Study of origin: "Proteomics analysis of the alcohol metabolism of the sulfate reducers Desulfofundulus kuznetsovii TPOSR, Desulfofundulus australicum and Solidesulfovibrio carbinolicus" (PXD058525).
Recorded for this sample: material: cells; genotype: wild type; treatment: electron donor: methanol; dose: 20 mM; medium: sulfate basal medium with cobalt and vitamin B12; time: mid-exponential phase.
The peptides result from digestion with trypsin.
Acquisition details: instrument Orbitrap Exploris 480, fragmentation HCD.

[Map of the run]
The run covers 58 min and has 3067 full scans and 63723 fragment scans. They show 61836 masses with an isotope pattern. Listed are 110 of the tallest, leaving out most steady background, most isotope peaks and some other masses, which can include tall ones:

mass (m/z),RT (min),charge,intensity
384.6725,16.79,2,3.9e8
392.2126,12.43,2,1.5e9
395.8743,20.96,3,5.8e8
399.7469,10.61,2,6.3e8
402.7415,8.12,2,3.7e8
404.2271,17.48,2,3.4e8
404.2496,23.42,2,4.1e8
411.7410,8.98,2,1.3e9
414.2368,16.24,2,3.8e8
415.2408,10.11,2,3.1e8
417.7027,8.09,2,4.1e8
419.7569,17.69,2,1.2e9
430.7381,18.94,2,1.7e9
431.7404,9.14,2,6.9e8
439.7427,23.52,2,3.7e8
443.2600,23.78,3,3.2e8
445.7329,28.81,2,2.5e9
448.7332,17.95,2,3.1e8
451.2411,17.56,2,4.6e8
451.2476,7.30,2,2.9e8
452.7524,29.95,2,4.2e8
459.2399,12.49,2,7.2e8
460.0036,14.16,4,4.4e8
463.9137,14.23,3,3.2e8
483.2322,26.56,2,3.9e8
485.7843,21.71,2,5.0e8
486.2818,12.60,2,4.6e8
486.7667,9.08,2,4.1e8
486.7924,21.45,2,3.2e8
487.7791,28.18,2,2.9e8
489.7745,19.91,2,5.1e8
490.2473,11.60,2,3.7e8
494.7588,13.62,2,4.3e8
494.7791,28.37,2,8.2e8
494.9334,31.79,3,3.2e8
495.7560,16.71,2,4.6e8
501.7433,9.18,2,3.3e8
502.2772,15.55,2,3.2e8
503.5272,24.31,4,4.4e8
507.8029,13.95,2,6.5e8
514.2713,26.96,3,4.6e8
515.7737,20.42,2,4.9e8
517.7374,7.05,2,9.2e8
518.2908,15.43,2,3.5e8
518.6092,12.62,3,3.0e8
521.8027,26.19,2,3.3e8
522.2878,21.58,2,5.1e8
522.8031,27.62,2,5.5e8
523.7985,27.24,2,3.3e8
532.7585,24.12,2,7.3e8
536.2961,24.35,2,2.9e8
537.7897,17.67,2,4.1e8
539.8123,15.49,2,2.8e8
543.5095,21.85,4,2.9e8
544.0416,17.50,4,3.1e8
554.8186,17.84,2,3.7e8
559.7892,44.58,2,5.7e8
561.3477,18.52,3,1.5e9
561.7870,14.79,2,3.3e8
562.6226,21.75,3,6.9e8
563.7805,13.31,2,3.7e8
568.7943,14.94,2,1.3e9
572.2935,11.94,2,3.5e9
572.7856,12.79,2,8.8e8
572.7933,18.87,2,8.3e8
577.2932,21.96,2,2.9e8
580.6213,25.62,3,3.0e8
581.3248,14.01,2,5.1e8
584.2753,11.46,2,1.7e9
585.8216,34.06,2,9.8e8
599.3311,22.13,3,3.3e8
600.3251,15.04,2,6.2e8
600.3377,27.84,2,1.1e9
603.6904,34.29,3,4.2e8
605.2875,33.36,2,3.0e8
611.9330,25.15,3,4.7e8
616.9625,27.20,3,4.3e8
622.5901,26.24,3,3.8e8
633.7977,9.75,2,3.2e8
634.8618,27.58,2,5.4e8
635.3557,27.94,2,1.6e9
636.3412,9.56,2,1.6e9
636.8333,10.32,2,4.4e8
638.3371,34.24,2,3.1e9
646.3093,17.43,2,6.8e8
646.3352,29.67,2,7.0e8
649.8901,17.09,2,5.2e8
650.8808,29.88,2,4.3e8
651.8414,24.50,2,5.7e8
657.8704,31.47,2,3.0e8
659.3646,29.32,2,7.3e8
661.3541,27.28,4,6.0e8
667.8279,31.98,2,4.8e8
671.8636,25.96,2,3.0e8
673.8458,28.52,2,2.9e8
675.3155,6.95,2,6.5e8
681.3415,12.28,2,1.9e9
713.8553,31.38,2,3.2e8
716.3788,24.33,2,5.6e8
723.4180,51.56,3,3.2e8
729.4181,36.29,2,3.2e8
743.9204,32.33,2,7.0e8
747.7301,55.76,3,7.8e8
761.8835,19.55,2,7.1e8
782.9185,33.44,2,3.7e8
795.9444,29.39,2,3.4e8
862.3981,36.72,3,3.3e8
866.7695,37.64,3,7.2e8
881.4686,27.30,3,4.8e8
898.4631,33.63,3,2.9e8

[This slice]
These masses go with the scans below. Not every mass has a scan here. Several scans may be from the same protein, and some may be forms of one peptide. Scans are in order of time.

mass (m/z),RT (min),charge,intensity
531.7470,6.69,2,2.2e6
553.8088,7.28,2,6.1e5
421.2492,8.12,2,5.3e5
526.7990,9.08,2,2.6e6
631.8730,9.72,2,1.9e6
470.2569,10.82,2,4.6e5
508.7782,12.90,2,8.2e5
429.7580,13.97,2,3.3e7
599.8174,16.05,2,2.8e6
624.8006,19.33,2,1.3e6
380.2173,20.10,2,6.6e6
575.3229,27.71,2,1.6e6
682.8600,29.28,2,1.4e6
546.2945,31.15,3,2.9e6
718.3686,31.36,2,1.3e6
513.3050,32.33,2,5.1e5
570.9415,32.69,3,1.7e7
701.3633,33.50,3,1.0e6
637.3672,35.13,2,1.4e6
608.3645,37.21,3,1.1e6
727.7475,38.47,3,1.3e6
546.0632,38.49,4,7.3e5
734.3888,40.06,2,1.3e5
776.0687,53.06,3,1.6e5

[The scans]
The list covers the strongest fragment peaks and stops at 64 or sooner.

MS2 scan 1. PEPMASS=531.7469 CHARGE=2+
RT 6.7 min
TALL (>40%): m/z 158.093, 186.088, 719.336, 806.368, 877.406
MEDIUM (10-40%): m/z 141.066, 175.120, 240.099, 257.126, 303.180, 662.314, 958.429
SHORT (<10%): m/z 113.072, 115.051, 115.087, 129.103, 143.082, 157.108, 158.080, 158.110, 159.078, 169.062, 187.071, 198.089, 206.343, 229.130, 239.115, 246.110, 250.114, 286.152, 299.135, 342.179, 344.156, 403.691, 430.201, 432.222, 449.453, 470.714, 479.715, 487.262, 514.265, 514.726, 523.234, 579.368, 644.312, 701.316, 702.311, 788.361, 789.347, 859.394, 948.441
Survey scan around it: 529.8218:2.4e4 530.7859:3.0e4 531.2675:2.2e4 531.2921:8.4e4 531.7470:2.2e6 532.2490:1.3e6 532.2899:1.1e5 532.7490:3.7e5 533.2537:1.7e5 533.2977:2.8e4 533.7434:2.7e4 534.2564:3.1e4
Call: NAASGETEQR - very strong
Source protein: Outer membrane lipoprotein carrier protein LolA (C3Y92_11545, A0A4P6HP17, Solidesulfovibrio carbinolicus)
Matched peaks:
175.120: y1
303.180: y2
432.222: y3
662.314: y5
719.336: y6
806.368: y7
403.691: y7 2+
877.406: y8
948.441: y9
186.088: b2
257.126: b3
344.156: b4
157.108: y1-H2O
286.152: y2-NH3
702.311: y6-NH3
788.361: y7-H2O
789.347: y7-NH3
859.394: y8-H2O
430.201: y8-H2O 2+
169.062: b2-NH3
239.115: b3-H2O
240.099: b3-NH3
158.093: a2
229.130: a3
523.234: precursor-NH3 2+
115.087: internal AA-CO
141.066: internal AS-H2O
143.082: internal AA
159.078: internal AS
187.071: internal GE

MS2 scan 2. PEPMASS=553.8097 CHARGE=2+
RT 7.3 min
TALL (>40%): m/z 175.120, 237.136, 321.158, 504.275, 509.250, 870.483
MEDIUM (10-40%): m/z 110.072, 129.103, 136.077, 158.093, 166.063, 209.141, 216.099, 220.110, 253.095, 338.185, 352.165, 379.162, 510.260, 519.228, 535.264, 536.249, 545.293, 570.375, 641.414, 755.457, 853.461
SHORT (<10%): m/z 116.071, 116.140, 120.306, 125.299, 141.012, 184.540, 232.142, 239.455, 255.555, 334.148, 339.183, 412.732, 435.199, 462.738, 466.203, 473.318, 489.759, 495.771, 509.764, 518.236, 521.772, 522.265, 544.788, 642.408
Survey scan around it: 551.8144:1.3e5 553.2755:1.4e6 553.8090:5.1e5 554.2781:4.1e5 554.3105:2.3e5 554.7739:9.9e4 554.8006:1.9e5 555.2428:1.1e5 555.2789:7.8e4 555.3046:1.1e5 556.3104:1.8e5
Call: VHDNAPLKGR - very strong
Source protein: Outer membrane lipoprotein carrier protein LolA (C3Y92_11545, A0A4P6HP17, Solidesulfovibrio carbinolicus)
Matched peaks:
175.120: y1
232.142: y2
473.318: y4
570.375: y5
641.414: y6
755.457: y7
870.483: y8
504.275: y9 2+
237.136: b2
352.165: b3
466.203: b4
158.093: y1-NH3
853.461: y8-NH3
209.141: a2
545.293: precursor-NH3 2+
253.095: internal HD
110.072: imm(H)

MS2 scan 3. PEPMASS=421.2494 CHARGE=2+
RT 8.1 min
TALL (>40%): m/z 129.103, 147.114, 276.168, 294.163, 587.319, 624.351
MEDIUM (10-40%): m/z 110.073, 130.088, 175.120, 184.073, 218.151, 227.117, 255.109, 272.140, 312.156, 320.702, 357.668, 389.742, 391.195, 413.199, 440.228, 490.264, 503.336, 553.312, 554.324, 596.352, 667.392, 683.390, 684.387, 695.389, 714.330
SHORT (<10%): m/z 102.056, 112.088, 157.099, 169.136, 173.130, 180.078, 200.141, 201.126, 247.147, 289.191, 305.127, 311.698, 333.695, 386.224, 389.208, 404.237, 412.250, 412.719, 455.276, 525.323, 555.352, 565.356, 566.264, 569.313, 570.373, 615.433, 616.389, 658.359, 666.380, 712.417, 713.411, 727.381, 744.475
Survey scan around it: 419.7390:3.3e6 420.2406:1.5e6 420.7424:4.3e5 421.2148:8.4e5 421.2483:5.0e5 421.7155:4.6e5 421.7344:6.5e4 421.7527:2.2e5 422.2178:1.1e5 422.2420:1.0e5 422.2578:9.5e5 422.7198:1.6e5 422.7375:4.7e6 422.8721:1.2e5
Call: no reliable match

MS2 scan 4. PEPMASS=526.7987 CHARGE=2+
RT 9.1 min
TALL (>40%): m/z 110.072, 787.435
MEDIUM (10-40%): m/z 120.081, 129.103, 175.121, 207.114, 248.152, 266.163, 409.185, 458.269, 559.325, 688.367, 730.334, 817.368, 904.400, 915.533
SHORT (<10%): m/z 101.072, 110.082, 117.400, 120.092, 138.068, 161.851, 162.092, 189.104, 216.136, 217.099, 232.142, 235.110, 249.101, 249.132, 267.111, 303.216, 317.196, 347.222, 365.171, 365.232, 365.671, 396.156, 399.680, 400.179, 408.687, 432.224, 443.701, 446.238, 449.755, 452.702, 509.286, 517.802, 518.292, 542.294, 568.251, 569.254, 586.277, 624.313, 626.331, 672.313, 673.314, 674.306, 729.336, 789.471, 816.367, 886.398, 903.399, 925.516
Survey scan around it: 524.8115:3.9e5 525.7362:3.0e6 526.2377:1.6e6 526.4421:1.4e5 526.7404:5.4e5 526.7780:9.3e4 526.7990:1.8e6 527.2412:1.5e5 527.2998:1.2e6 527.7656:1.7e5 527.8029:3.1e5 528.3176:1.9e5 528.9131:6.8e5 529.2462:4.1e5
Call: HKVELEAAR - very strong
Source protein: 7-cyano-7-deazaguanine synthase (queC, A0A4V0YQQ3, Solidesulfovibrio carbinolicus)
Matched peaks:
175.121: y1
317.196: y3
446.238: y4
559.325: y5
688.367: y6
787.435: y7
915.533: y8
458.269: y8 2+
266.163: b2
365.232: b3
542.294: y5-NH3
449.755: y8-NH3 2+
248.152: b2-H2O
347.222: b3-H2O
518.292: precursor-NH3 2+
110.072: imm(H)

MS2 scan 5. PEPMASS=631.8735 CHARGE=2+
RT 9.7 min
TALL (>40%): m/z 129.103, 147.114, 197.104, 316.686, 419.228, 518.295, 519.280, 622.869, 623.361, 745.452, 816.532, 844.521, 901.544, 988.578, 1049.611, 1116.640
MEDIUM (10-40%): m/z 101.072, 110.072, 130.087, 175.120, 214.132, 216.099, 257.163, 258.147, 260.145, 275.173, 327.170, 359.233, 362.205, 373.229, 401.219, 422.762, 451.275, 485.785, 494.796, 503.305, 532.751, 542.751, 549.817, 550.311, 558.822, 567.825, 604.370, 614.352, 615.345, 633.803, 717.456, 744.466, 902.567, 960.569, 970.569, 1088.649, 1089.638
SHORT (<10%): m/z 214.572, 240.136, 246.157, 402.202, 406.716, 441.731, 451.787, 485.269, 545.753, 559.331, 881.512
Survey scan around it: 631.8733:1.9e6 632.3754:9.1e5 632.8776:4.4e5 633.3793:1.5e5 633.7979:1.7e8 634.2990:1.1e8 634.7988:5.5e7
Call: GRPAHIIVGSQK - very strong
Source protein: GTPase HflX (hflX, A0A4P6HTN6, Solidesulfovibrio carbinolicus)
Matched peaks:
147.114: y1
275.173: y2
362.205: y3
419.228: y4
518.295: y5
744.466: y7
881.512: y8
1049.611: y10
214.132: b2
519.280: b5
316.686: b6 2+
745.452: b7
373.229: b7 2+
844.521: b8
422.762: b8 2+
901.544: b9
451.275: b9 2+
988.578: b10
494.796: b10 2+
1116.640: b11
558.822: b11 2+
129.103: y1-H2O
130.087: y1-NH3
257.163: y2-H2O
258.147: y2-NH3
401.219: y4-H2O
402.202: y4-NH3
197.104: b2-NH3
614.352: b6-H2O
615.345: b6-NH3
970.569: b10-H2O
485.785: b10-H2O 2+
549.817: b11-H2O 2+
550.311: b11-NH3 2+
717.456: a7
622.869: precursor-H2O 2+
623.361: precursor-NH3 2+
216.099: internal SQ
101.072: imm(Q)
110.072: imm(H)

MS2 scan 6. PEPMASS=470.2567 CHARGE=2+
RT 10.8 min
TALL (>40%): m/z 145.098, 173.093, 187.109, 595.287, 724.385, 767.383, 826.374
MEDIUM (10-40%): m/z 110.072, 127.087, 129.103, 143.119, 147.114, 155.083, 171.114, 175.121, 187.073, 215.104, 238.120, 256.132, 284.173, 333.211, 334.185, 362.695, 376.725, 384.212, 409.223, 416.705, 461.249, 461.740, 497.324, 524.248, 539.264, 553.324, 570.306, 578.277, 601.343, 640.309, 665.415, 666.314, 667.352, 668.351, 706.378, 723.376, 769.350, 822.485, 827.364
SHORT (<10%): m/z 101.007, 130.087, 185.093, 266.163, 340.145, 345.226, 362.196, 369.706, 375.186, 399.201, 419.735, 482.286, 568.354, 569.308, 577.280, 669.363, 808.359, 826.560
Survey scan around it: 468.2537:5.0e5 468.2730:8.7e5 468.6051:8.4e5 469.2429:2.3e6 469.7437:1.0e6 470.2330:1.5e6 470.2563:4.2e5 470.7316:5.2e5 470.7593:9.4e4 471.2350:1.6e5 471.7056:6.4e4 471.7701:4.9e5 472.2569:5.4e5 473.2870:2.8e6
Call: TAVDAHGLR - very strong
Source protein: ADP-heptose--LPS heptosyltransferase (C3Y92_14205, A0A4V0YR24, Solidesulfovibrio carbinolicus)
Matched peaks:
175.121: y1
345.226: y3
482.286: y4
553.324: y5
668.351: y6
384.212: y7 2+
419.735: y8 2+
173.093: b2
595.287: b6
155.083: b2-H2O
577.280: b6-H2O
145.098: a2
461.249: precursor-H2O 2+
461.740: precursor-NH3 2+
110.072: imm(H)

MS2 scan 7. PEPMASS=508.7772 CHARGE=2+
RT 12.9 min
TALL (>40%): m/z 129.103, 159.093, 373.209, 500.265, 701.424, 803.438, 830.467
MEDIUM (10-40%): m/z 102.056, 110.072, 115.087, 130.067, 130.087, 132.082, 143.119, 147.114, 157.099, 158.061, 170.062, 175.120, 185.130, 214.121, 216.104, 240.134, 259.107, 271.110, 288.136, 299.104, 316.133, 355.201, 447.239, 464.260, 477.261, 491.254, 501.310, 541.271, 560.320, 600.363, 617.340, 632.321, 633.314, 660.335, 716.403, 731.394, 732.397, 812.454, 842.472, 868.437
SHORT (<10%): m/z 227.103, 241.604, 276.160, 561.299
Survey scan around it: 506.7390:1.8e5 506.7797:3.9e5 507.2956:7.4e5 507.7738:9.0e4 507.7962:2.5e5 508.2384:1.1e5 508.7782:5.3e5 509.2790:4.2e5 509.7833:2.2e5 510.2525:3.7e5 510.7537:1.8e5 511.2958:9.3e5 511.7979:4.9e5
Call: WETVKPEK - very strong
Source protein: Outer membrane lipoprotein carrier protein LolA (C3Y92_11545, A0A4P6HP17, Solidesulfovibrio carbinolicus)
Matched peaks:
147.114: y1
276.160: y2
373.209: y3
501.310: y4
600.363: y5
701.424: y6
830.467: y7
316.133: b2
129.103: y1-H2O
130.087: y1-NH3
355.201: y3-H2O
812.454: y7-H2O
288.136: a2
500.265: precursor-NH3 2+
227.103: internal PE
102.056: imm(E)
159.093: imm(W)

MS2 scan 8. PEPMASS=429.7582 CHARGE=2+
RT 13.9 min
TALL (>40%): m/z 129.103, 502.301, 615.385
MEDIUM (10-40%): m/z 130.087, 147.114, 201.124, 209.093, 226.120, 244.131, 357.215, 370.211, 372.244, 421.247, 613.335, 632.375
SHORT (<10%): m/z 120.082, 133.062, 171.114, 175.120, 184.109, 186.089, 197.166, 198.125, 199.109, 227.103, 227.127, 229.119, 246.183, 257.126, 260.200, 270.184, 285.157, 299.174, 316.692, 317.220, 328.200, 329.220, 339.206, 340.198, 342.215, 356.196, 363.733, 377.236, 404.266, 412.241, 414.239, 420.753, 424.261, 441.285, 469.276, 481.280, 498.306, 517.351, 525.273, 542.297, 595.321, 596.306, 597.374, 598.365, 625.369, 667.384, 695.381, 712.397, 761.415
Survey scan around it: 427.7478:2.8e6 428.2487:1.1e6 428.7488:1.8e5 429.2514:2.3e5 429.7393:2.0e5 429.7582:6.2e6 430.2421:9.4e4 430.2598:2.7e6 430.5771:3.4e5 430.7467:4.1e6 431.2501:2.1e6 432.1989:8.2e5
Call: unidentified

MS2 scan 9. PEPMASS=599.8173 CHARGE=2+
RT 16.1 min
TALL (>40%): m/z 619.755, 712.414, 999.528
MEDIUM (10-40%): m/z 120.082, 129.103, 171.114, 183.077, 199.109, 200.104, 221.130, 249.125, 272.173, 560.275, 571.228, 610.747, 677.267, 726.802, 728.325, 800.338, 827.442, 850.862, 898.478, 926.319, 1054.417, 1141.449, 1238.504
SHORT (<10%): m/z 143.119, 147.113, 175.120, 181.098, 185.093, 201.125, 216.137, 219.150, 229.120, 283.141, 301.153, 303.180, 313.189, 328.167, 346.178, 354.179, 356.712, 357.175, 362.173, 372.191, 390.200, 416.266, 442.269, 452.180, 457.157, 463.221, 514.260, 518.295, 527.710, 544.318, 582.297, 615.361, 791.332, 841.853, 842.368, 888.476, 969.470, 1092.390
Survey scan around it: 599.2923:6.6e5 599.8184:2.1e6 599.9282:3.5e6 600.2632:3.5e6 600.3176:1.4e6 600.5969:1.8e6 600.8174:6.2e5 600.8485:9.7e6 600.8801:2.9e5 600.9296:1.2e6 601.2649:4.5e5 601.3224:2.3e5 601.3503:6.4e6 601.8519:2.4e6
Call: AQTADPAQLAGR - very strong
Source protein: Outer membrane lipoprotein carrier protein LolA (C3Y92_11545, A0A4P6HP17, Solidesulfovibrio carbinolicus)
Matched peaks:
175.120: y1
303.180: y3
416.266: y4
544.318: y5
615.361: y6
712.414: y7
356.712: y7 2+
827.442: y8
898.478: y9
999.528: y10
200.104: b2
301.153: b3
372.191: b4
183.077: b2-NH3
283.141: b3-H2O
354.179: b4-H2O
313.189: internal AQL

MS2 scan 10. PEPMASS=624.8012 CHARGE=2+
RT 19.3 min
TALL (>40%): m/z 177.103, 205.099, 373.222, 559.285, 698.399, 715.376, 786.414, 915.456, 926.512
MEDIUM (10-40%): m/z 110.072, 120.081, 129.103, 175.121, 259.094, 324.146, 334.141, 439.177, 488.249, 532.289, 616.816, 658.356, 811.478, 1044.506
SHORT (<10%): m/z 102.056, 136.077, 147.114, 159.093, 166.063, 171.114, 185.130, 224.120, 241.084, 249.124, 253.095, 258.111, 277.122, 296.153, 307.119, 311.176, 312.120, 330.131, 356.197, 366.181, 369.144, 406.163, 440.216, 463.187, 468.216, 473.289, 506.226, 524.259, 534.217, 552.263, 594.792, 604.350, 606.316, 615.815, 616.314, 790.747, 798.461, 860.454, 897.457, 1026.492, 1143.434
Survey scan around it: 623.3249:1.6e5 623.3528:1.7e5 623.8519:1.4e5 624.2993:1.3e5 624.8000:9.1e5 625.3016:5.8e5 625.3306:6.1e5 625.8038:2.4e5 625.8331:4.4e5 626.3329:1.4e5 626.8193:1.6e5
Call: GFEEAGVADPTR - very strong
Source protein: 7-cyano-7-deazaguanine synthase (queC, A0A4V0YQQ3, Solidesulfovibrio carbinolicus)
Matched peaks:
175.121: y1
373.222: y3
488.249: y4
559.285: y5
658.356: y6
715.376: y7
786.414: y8
915.456: y9
1044.506: y10
205.099: b2
334.141: b3
463.187: b4
534.217: b5
356.197: y3-NH3
897.457: y9-H2O
1026.492: y10-H2O
177.103: a2
506.226: a5
171.114: internal VA
241.084: internal EE-H2O
249.124: internal FE-CO
258.111: internal EAG
259.094: internal EE
277.122: internal FE
312.120: internal EEA-H2O
330.131: internal EEA
406.163: internal FEE
102.056: imm(E)
120.081: imm(F)

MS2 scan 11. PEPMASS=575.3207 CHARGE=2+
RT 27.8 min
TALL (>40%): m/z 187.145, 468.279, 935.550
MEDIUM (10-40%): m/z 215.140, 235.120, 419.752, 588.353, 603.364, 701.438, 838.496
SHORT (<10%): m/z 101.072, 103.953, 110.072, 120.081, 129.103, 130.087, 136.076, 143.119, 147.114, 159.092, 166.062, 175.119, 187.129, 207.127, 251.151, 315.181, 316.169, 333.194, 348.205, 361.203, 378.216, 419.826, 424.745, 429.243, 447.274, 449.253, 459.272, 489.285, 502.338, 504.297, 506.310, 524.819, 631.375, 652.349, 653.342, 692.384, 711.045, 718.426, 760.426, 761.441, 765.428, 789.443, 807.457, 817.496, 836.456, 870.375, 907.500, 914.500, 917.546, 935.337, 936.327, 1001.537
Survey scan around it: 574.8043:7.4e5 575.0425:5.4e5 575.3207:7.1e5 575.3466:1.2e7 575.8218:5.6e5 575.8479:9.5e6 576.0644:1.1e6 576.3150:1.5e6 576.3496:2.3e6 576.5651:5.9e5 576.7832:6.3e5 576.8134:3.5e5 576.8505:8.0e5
Call: ELAAISYGIGR - moderate
Source protein: GTPase HflX (hflX, A0A4P6HTN6, Solidesulfovibrio carbinolicus), if the peptide is right
Matched peaks:
175.119: y1
652.349: y6
765.428: y7
836.456: y8
907.500: y9
215.140: a2
136.076: imm(Y)
Likely co-fragmented peptide: TIPHLVGVWK (2+, m/z 575.35): y1 147.114, y2 333.194, b4 449.253, y4 489.285, y5 588.353, y6 701.438, b7 718.426, b8 817.496, y7 838.496, y8 935.550

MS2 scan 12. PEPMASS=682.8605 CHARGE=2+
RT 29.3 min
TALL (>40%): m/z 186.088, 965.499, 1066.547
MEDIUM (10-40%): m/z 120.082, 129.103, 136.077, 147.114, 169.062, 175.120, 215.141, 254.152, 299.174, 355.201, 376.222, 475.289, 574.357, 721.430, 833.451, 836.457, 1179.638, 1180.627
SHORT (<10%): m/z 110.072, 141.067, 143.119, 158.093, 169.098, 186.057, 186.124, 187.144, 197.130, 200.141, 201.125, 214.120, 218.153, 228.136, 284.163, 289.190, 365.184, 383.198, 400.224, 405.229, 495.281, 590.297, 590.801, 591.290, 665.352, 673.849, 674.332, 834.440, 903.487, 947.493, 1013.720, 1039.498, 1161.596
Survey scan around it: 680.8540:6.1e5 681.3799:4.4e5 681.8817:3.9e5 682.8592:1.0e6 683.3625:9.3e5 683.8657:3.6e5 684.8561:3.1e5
Call: ANLTEDFVVSAAK - very strong
Source protein: Outer membrane lipoprotein carrier protein LolA (C3Y92_11545, A0A4P6HP17, Solidesulfovibrio carbinolicus)
Matched peaks:
147.114: y1
218.153: y2
289.190: y3
376.222: y4
475.289: y5
574.357: y6
721.430: y7
836.457: y8
965.499: y9
1066.547: y10
1179.638: y11
186.088: b2
299.174: b3
400.224: b4
129.103: y1-H2O
200.141: y2-H2O
201.125: y2-NH3
947.493: y9-H2O
169.062: b2-NH3
383.198: b4-NH3
158.093: a2
673.849: precursor-H2O 2+
187.144: internal LT-CO
197.130: internal LT-H2O
215.141: internal LT
228.136: internal NL
120.082: imm(F)

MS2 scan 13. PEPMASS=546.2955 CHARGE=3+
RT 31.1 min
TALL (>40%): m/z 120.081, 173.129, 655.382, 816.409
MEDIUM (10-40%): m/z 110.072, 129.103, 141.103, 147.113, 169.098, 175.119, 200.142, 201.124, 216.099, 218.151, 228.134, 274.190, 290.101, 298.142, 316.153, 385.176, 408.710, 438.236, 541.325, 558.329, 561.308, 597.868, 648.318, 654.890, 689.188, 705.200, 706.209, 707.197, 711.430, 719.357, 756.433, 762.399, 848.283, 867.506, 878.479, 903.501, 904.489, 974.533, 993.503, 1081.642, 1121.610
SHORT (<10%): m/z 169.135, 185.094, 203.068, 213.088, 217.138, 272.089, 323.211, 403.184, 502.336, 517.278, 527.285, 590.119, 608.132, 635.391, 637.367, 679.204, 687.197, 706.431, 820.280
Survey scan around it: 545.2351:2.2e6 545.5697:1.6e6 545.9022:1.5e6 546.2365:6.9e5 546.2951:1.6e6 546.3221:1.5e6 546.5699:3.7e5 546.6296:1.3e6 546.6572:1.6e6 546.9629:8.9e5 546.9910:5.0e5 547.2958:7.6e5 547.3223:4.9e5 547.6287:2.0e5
Call: LSDSLFAFTPPKDAK - very strong
Source protein: Outer membrane lipoprotein carrier protein LolA (C3Y92_11545, A0A4P6HP17, Solidesulfovibrio carbinolicus)
Matched peaks:
147.113: y1
218.151: y2
558.329: y5
655.382: y6
756.433: y7
903.501: y8
974.533: y9
1121.610: y10
561.308: y10 2+
762.399: y14 2+
201.124: b2
316.153: b3
403.184: b4
129.103: y1-H2O
200.142: y2-H2O
637.367: y6-H2O
298.142: b3-H2O
385.176: b4-H2O
173.129: a2
272.089: internal SDS-H2O
290.101: internal SDS
323.211: internal PPK
438.236: internal PPKD
120.081: imm(F)

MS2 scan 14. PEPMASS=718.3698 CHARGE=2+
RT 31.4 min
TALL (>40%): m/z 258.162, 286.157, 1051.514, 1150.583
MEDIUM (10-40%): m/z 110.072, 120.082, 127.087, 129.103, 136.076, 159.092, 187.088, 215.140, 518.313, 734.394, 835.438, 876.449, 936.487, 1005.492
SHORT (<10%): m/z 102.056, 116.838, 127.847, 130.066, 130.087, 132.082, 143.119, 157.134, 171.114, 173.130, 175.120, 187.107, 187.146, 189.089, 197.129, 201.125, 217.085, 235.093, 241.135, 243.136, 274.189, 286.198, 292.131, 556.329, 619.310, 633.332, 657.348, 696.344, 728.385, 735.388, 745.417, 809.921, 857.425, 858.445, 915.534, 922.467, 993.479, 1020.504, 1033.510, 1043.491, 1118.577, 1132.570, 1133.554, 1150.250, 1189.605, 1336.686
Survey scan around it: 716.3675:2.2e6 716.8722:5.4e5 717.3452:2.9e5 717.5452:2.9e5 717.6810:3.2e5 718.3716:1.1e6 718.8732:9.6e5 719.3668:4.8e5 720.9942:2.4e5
Call: VWVDTTTDMIVR - very strong
Source protein: Outer membrane lipoprotein carrier protein LolA (C3Y92_11545, A0A4P6HP17, Solidesulfovibrio carbinolicus)
Matched peaks:
175.120: y1
274.189: y2
518.313: y4
734.394: y6
835.438: y7
936.487: y8
1051.514: y9
1150.583: y10
286.157: b2
1033.510: y9-H2O
1132.570: y10-H2O
1133.554: y10-NH3
258.162: a2
159.092: imm(W)
Likely co-fragmented peptide: HKLADKVTAALEGSLSDELR (3+, m/z 718.40): y5 619.310, y8 876.449, y9 1005.492, y10 1118.577, y11 1189.605

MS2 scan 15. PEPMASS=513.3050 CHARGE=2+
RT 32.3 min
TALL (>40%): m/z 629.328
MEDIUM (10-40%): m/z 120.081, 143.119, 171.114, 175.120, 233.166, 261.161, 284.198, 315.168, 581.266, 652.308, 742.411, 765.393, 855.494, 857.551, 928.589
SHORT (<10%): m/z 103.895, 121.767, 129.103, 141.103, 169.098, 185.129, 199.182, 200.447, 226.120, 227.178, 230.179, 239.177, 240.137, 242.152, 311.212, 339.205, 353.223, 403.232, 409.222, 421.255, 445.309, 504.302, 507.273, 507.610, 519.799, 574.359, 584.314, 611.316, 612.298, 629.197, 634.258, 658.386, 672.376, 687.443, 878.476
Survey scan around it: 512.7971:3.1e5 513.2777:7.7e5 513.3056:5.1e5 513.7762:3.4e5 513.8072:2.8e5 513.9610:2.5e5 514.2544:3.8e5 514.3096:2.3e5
Call: GILIPELDR - moderate
Source protein: GTPase HflX (hflX, A0A4P6HTN6, Solidesulfovibrio carbinolicus), if the peptide is right
Matched peaks:
175.120: y1
403.232: y3
629.328: y5
315.168: y5 2+
742.411: y6
855.494: y7
171.114: b2
284.198: b3
611.316: y5-H2O
612.298: y5-NH3
143.119: a2
504.302: precursor-H2O 2+
199.182: internal IL-CO
227.178: internal IL
Likely co-fragmented peptide: FLLAGDFSR (2+, m/z 513.28): b2 261.161, y3 409.222, y6 652.308, y7 765.393, y8 878.476

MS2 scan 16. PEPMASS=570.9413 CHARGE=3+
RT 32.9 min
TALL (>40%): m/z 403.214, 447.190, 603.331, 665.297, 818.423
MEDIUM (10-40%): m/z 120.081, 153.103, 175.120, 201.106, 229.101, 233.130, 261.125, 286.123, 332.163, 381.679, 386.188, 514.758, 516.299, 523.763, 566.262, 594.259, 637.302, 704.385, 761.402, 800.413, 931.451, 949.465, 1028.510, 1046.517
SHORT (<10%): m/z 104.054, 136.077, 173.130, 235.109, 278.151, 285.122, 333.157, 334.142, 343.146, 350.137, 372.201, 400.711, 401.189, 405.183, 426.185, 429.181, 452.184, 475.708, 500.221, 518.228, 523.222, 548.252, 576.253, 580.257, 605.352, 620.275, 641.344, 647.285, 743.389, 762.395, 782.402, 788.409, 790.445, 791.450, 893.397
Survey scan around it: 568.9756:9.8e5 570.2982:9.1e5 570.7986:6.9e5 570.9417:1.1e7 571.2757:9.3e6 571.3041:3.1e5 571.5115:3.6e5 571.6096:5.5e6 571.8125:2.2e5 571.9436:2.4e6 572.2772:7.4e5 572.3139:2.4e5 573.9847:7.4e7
Call: not identified

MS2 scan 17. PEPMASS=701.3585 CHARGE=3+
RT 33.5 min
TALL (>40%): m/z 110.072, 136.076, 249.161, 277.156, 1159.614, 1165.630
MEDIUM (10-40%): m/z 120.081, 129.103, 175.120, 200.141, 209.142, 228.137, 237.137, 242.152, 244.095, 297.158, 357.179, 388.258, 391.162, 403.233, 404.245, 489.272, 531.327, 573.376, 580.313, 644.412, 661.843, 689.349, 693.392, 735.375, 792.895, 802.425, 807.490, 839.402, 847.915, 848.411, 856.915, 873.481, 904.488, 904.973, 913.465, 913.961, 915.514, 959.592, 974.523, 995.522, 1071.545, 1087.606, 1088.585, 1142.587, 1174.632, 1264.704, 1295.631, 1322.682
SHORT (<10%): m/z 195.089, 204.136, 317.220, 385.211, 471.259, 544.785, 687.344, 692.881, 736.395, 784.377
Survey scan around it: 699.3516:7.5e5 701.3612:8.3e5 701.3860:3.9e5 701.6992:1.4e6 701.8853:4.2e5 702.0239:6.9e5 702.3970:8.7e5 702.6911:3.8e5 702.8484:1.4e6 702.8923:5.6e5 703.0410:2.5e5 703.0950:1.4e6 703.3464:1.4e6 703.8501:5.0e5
Call: IYIQDFYANTNDLKLDR - very strong
Source protein: Outer membrane lipoprotein carrier protein LolA (C3Y92_11545, A0A4P6HP17, Solidesulfovibrio carbinolicus)
Matched peaks:
175.120: y1
403.233: y3
531.327: y4
644.412: y5
873.481: y7
974.523: y8
1088.585: y9
544.785: y9 2+
1159.614: y10
580.313: y10 2+
1322.682: y11
661.843: y11 2+
735.375: y12 2+
792.895: y13 2+
856.915: y14 2+
913.465: y15 2+
277.156: b2
1071.545: y9-NH3
1142.587: y10-NH3
784.377: y13-NH3 2+
847.915: y14-H2O 2+
848.411: y14-NH3 2+
249.161: a2
242.152: internal IQ
244.095: internal QD
357.179: internal IQD
391.162: internal QDF
471.259: internal NDLK
120.081: imm(F)
136.076: imm(Y)
913.961: y15 2+ M+1

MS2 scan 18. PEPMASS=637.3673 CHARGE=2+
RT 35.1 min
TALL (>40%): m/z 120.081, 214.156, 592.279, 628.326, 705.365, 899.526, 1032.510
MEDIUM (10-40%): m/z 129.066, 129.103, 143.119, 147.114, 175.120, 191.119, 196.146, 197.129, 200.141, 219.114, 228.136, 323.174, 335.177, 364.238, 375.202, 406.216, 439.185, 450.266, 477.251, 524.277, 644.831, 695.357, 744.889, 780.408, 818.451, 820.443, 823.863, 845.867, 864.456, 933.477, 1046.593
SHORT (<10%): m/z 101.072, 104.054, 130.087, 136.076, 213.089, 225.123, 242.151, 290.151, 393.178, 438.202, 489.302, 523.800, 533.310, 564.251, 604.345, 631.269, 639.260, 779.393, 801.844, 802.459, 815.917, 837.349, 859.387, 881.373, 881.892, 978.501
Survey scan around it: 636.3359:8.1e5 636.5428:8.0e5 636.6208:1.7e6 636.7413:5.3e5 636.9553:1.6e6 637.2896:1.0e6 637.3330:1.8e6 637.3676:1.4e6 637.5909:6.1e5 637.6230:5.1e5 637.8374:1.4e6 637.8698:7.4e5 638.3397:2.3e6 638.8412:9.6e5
Call: NLFPEAIALSAK - strong
Source protein: GTPase HflX (hflX, A0A4P6HTN6, Solidesulfovibrio carbinolicus)
Matched peaks:
147.114: y1
489.302: y5
899.526: y9
450.266: y9 2+
1046.593: y10
523.800: y10 2+
228.136: b2
375.202: b3
129.103: y1-H2O
130.087: y1-NH3
200.141: a2
120.081: imm(F)
Likely co-fragmented peptide: QITDLLDAAGMK (2+, m/z 638.34): b2 242.151, y3 335.177, y4 406.216, y5 477.251, y6 592.279, y7 705.365, y8 818.451, y9 933.477

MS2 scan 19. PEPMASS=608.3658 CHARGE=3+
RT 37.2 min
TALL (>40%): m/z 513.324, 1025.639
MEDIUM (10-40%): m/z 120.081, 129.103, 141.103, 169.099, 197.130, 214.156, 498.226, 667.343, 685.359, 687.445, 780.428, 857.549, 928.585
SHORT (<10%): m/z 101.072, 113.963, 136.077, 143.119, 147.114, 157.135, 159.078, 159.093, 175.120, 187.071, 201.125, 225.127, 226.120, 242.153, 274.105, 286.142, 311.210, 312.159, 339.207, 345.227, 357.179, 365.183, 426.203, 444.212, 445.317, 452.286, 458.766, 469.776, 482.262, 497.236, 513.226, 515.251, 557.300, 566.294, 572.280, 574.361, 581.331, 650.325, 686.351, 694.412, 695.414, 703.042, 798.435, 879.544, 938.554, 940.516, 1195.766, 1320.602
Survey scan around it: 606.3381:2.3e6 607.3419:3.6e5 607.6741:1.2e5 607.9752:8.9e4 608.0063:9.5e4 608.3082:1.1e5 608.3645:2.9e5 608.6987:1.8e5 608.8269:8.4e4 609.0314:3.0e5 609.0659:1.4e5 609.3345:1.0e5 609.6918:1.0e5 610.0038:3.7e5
Call: not identified

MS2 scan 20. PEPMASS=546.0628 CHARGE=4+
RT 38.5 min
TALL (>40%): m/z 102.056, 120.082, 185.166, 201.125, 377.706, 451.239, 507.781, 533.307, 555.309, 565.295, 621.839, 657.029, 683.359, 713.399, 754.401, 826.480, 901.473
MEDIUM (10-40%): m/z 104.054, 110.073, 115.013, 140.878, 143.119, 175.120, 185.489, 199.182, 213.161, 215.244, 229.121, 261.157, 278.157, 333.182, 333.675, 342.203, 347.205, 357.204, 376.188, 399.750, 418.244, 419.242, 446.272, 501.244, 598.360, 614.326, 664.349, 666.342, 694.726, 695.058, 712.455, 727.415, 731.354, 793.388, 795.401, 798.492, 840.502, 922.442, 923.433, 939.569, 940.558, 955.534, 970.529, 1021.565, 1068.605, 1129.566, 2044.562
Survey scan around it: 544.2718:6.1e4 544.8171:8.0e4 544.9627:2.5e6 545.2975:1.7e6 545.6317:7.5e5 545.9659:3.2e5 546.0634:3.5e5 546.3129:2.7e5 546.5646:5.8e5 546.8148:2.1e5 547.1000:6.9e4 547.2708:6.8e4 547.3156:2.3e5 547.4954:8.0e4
Call: VIDRTQLILDIFAQHAATR - very strong
Source protein: GTPase HflX (hflX, A0A4P6HTN6, Solidesulfovibrio carbinolicus)
Matched peaks:
175.120: y1
347.205: y3
418.244: y4
555.309: y5
278.157: y5 2+
683.359: y6
754.401: y7
377.706: y7 2+
901.473: y8
451.239: y8 2+
507.781: y9 2+
565.295: y10 2+
621.839: y11 2+
657.029: y17 3+
694.726: y18 3+
213.161: b2
713.399: b6
357.204: b6 2+
826.480: b7
939.569: b8
666.342: y6-NH3
333.182: y6-H2O 2+
333.675: y6-NH3 2+
185.166: a2
798.492: a7
201.125: internal ID-CO
229.121: internal ID
342.203: internal ILD
376.188: internal DIF
501.244: internal DRTQ
110.073: imm(H)
120.082: imm(F)
695.058: y18 3+ M+1
Likely co-fragmented peptide: AKGDLLLEEMSSALR (3+, m/z 544.96): y4 446.272, y5 533.307, b6 598.360, y6 664.349, y7 793.388, y8 922.442

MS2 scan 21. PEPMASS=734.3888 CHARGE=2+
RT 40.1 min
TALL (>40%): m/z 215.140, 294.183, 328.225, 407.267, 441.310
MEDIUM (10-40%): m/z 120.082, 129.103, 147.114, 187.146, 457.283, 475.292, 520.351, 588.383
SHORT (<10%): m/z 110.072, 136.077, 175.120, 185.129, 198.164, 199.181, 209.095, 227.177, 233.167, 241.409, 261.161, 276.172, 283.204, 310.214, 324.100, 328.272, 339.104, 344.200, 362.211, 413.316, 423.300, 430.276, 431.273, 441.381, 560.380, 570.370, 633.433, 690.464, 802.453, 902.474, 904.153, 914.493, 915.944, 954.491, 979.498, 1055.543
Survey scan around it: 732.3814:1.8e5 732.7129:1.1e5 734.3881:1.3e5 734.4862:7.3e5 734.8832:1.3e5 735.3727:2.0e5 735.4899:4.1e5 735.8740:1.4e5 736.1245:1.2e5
Call: none found

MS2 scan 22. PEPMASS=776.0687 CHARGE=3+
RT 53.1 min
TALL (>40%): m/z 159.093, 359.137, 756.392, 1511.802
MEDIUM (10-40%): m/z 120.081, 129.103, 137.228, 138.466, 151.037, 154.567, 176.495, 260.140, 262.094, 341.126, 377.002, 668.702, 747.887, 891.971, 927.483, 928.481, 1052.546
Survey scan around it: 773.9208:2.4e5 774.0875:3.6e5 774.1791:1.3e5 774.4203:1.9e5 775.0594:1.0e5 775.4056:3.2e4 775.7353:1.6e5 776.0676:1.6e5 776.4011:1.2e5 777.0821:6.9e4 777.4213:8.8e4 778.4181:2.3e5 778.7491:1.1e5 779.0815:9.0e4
Call: no peptide assigned

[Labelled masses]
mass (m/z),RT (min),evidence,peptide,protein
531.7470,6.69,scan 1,NAASGETEQR,Outer membrane lipoprotein carrier protein LolA (A0A4P6HP17)
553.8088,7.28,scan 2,VHDNAPLKGR,Outer membrane lipoprotein carrier protein LolA (A0A4P6HP17)
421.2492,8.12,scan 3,no label,-
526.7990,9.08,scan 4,HKVELEAAR,queC
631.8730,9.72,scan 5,GRPAHIIVGSQK,hflX
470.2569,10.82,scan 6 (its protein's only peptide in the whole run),TAVDAHGLR,ADP-heptose--LPS heptosyltransferase (A0A4V0YR24) (rests on one peptide)
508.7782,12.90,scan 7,WETVKPEK,Outer membrane lipoprotein carrier protein LolA (A0A4P6HP17)
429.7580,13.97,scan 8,no label,-
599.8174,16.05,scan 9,AQTADPAQLAGR,Outer membrane lipoprotein carrier protein LolA (A0A4P6HP17)
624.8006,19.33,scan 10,GFEEAGVADPTR,queC
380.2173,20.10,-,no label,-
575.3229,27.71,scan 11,ELAAISYGIGR (uncertain),"hflX, if the peptide is right"
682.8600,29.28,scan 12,ANLTEDFVVSAAK,Outer membrane lipoprotein carrier protein LolA (A0A4P6HP17)
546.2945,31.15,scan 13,LSDSLFAFTPPKDAK,Outer membrane lipoprotein carrier protein LolA (A0A4P6HP17)
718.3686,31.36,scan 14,VWVDTTTDMIVR,Outer membrane lipoprotein carrier protein LolA (A0A4P6HP17)
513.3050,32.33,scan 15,GILIPELDR (uncertain),"hflX, if the peptide is right"
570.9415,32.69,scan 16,no label,-
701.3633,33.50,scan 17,IYIQDFYANTNDLKLDR,Outer membrane lipoprotein carrier protein LolA (A0A4P6HP17)
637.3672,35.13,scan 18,NLFPEAIALSAK,hflX
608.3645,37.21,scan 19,no label,-
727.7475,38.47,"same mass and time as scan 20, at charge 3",VIDRTQLILDIFAQHAATR,hflX
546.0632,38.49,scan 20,VIDRTQLILDIFAQHAATR,hflX
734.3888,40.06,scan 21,no label,-
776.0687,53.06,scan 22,no label,-

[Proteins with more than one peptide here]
- Scans 1, 2, 7, 9, 12, 13, 14 and 17: 8 peptides of Outer membrane lipoprotein carrier protein LolA (C3Y92_11545, A0A4P6HP17, Solidesulfovibrio carbinolicus). These scans cover residues 21-32, 53-62, 76-83, 125-137, 163-191 and 198-222 of its 226 residues.
- Scans 4 and 10: 2 peptides of 7-cyano-7-deazaguanine synthase (queC, A0A4V0YQQ3, Solidesulfovibrio carbinolicus). These scans cover residues 44-52 and 219-230 of its 235 residues.
- Scans 5, 18 and 20: 3 peptides of GTPase HflX (hflX, A0A4P6HTN6, Solidesulfovibrio carbinolicus). These scans cover residues 31-42, 255-273 and 487-498 of its 543 residues. Scans 11 and 15 may belong here too.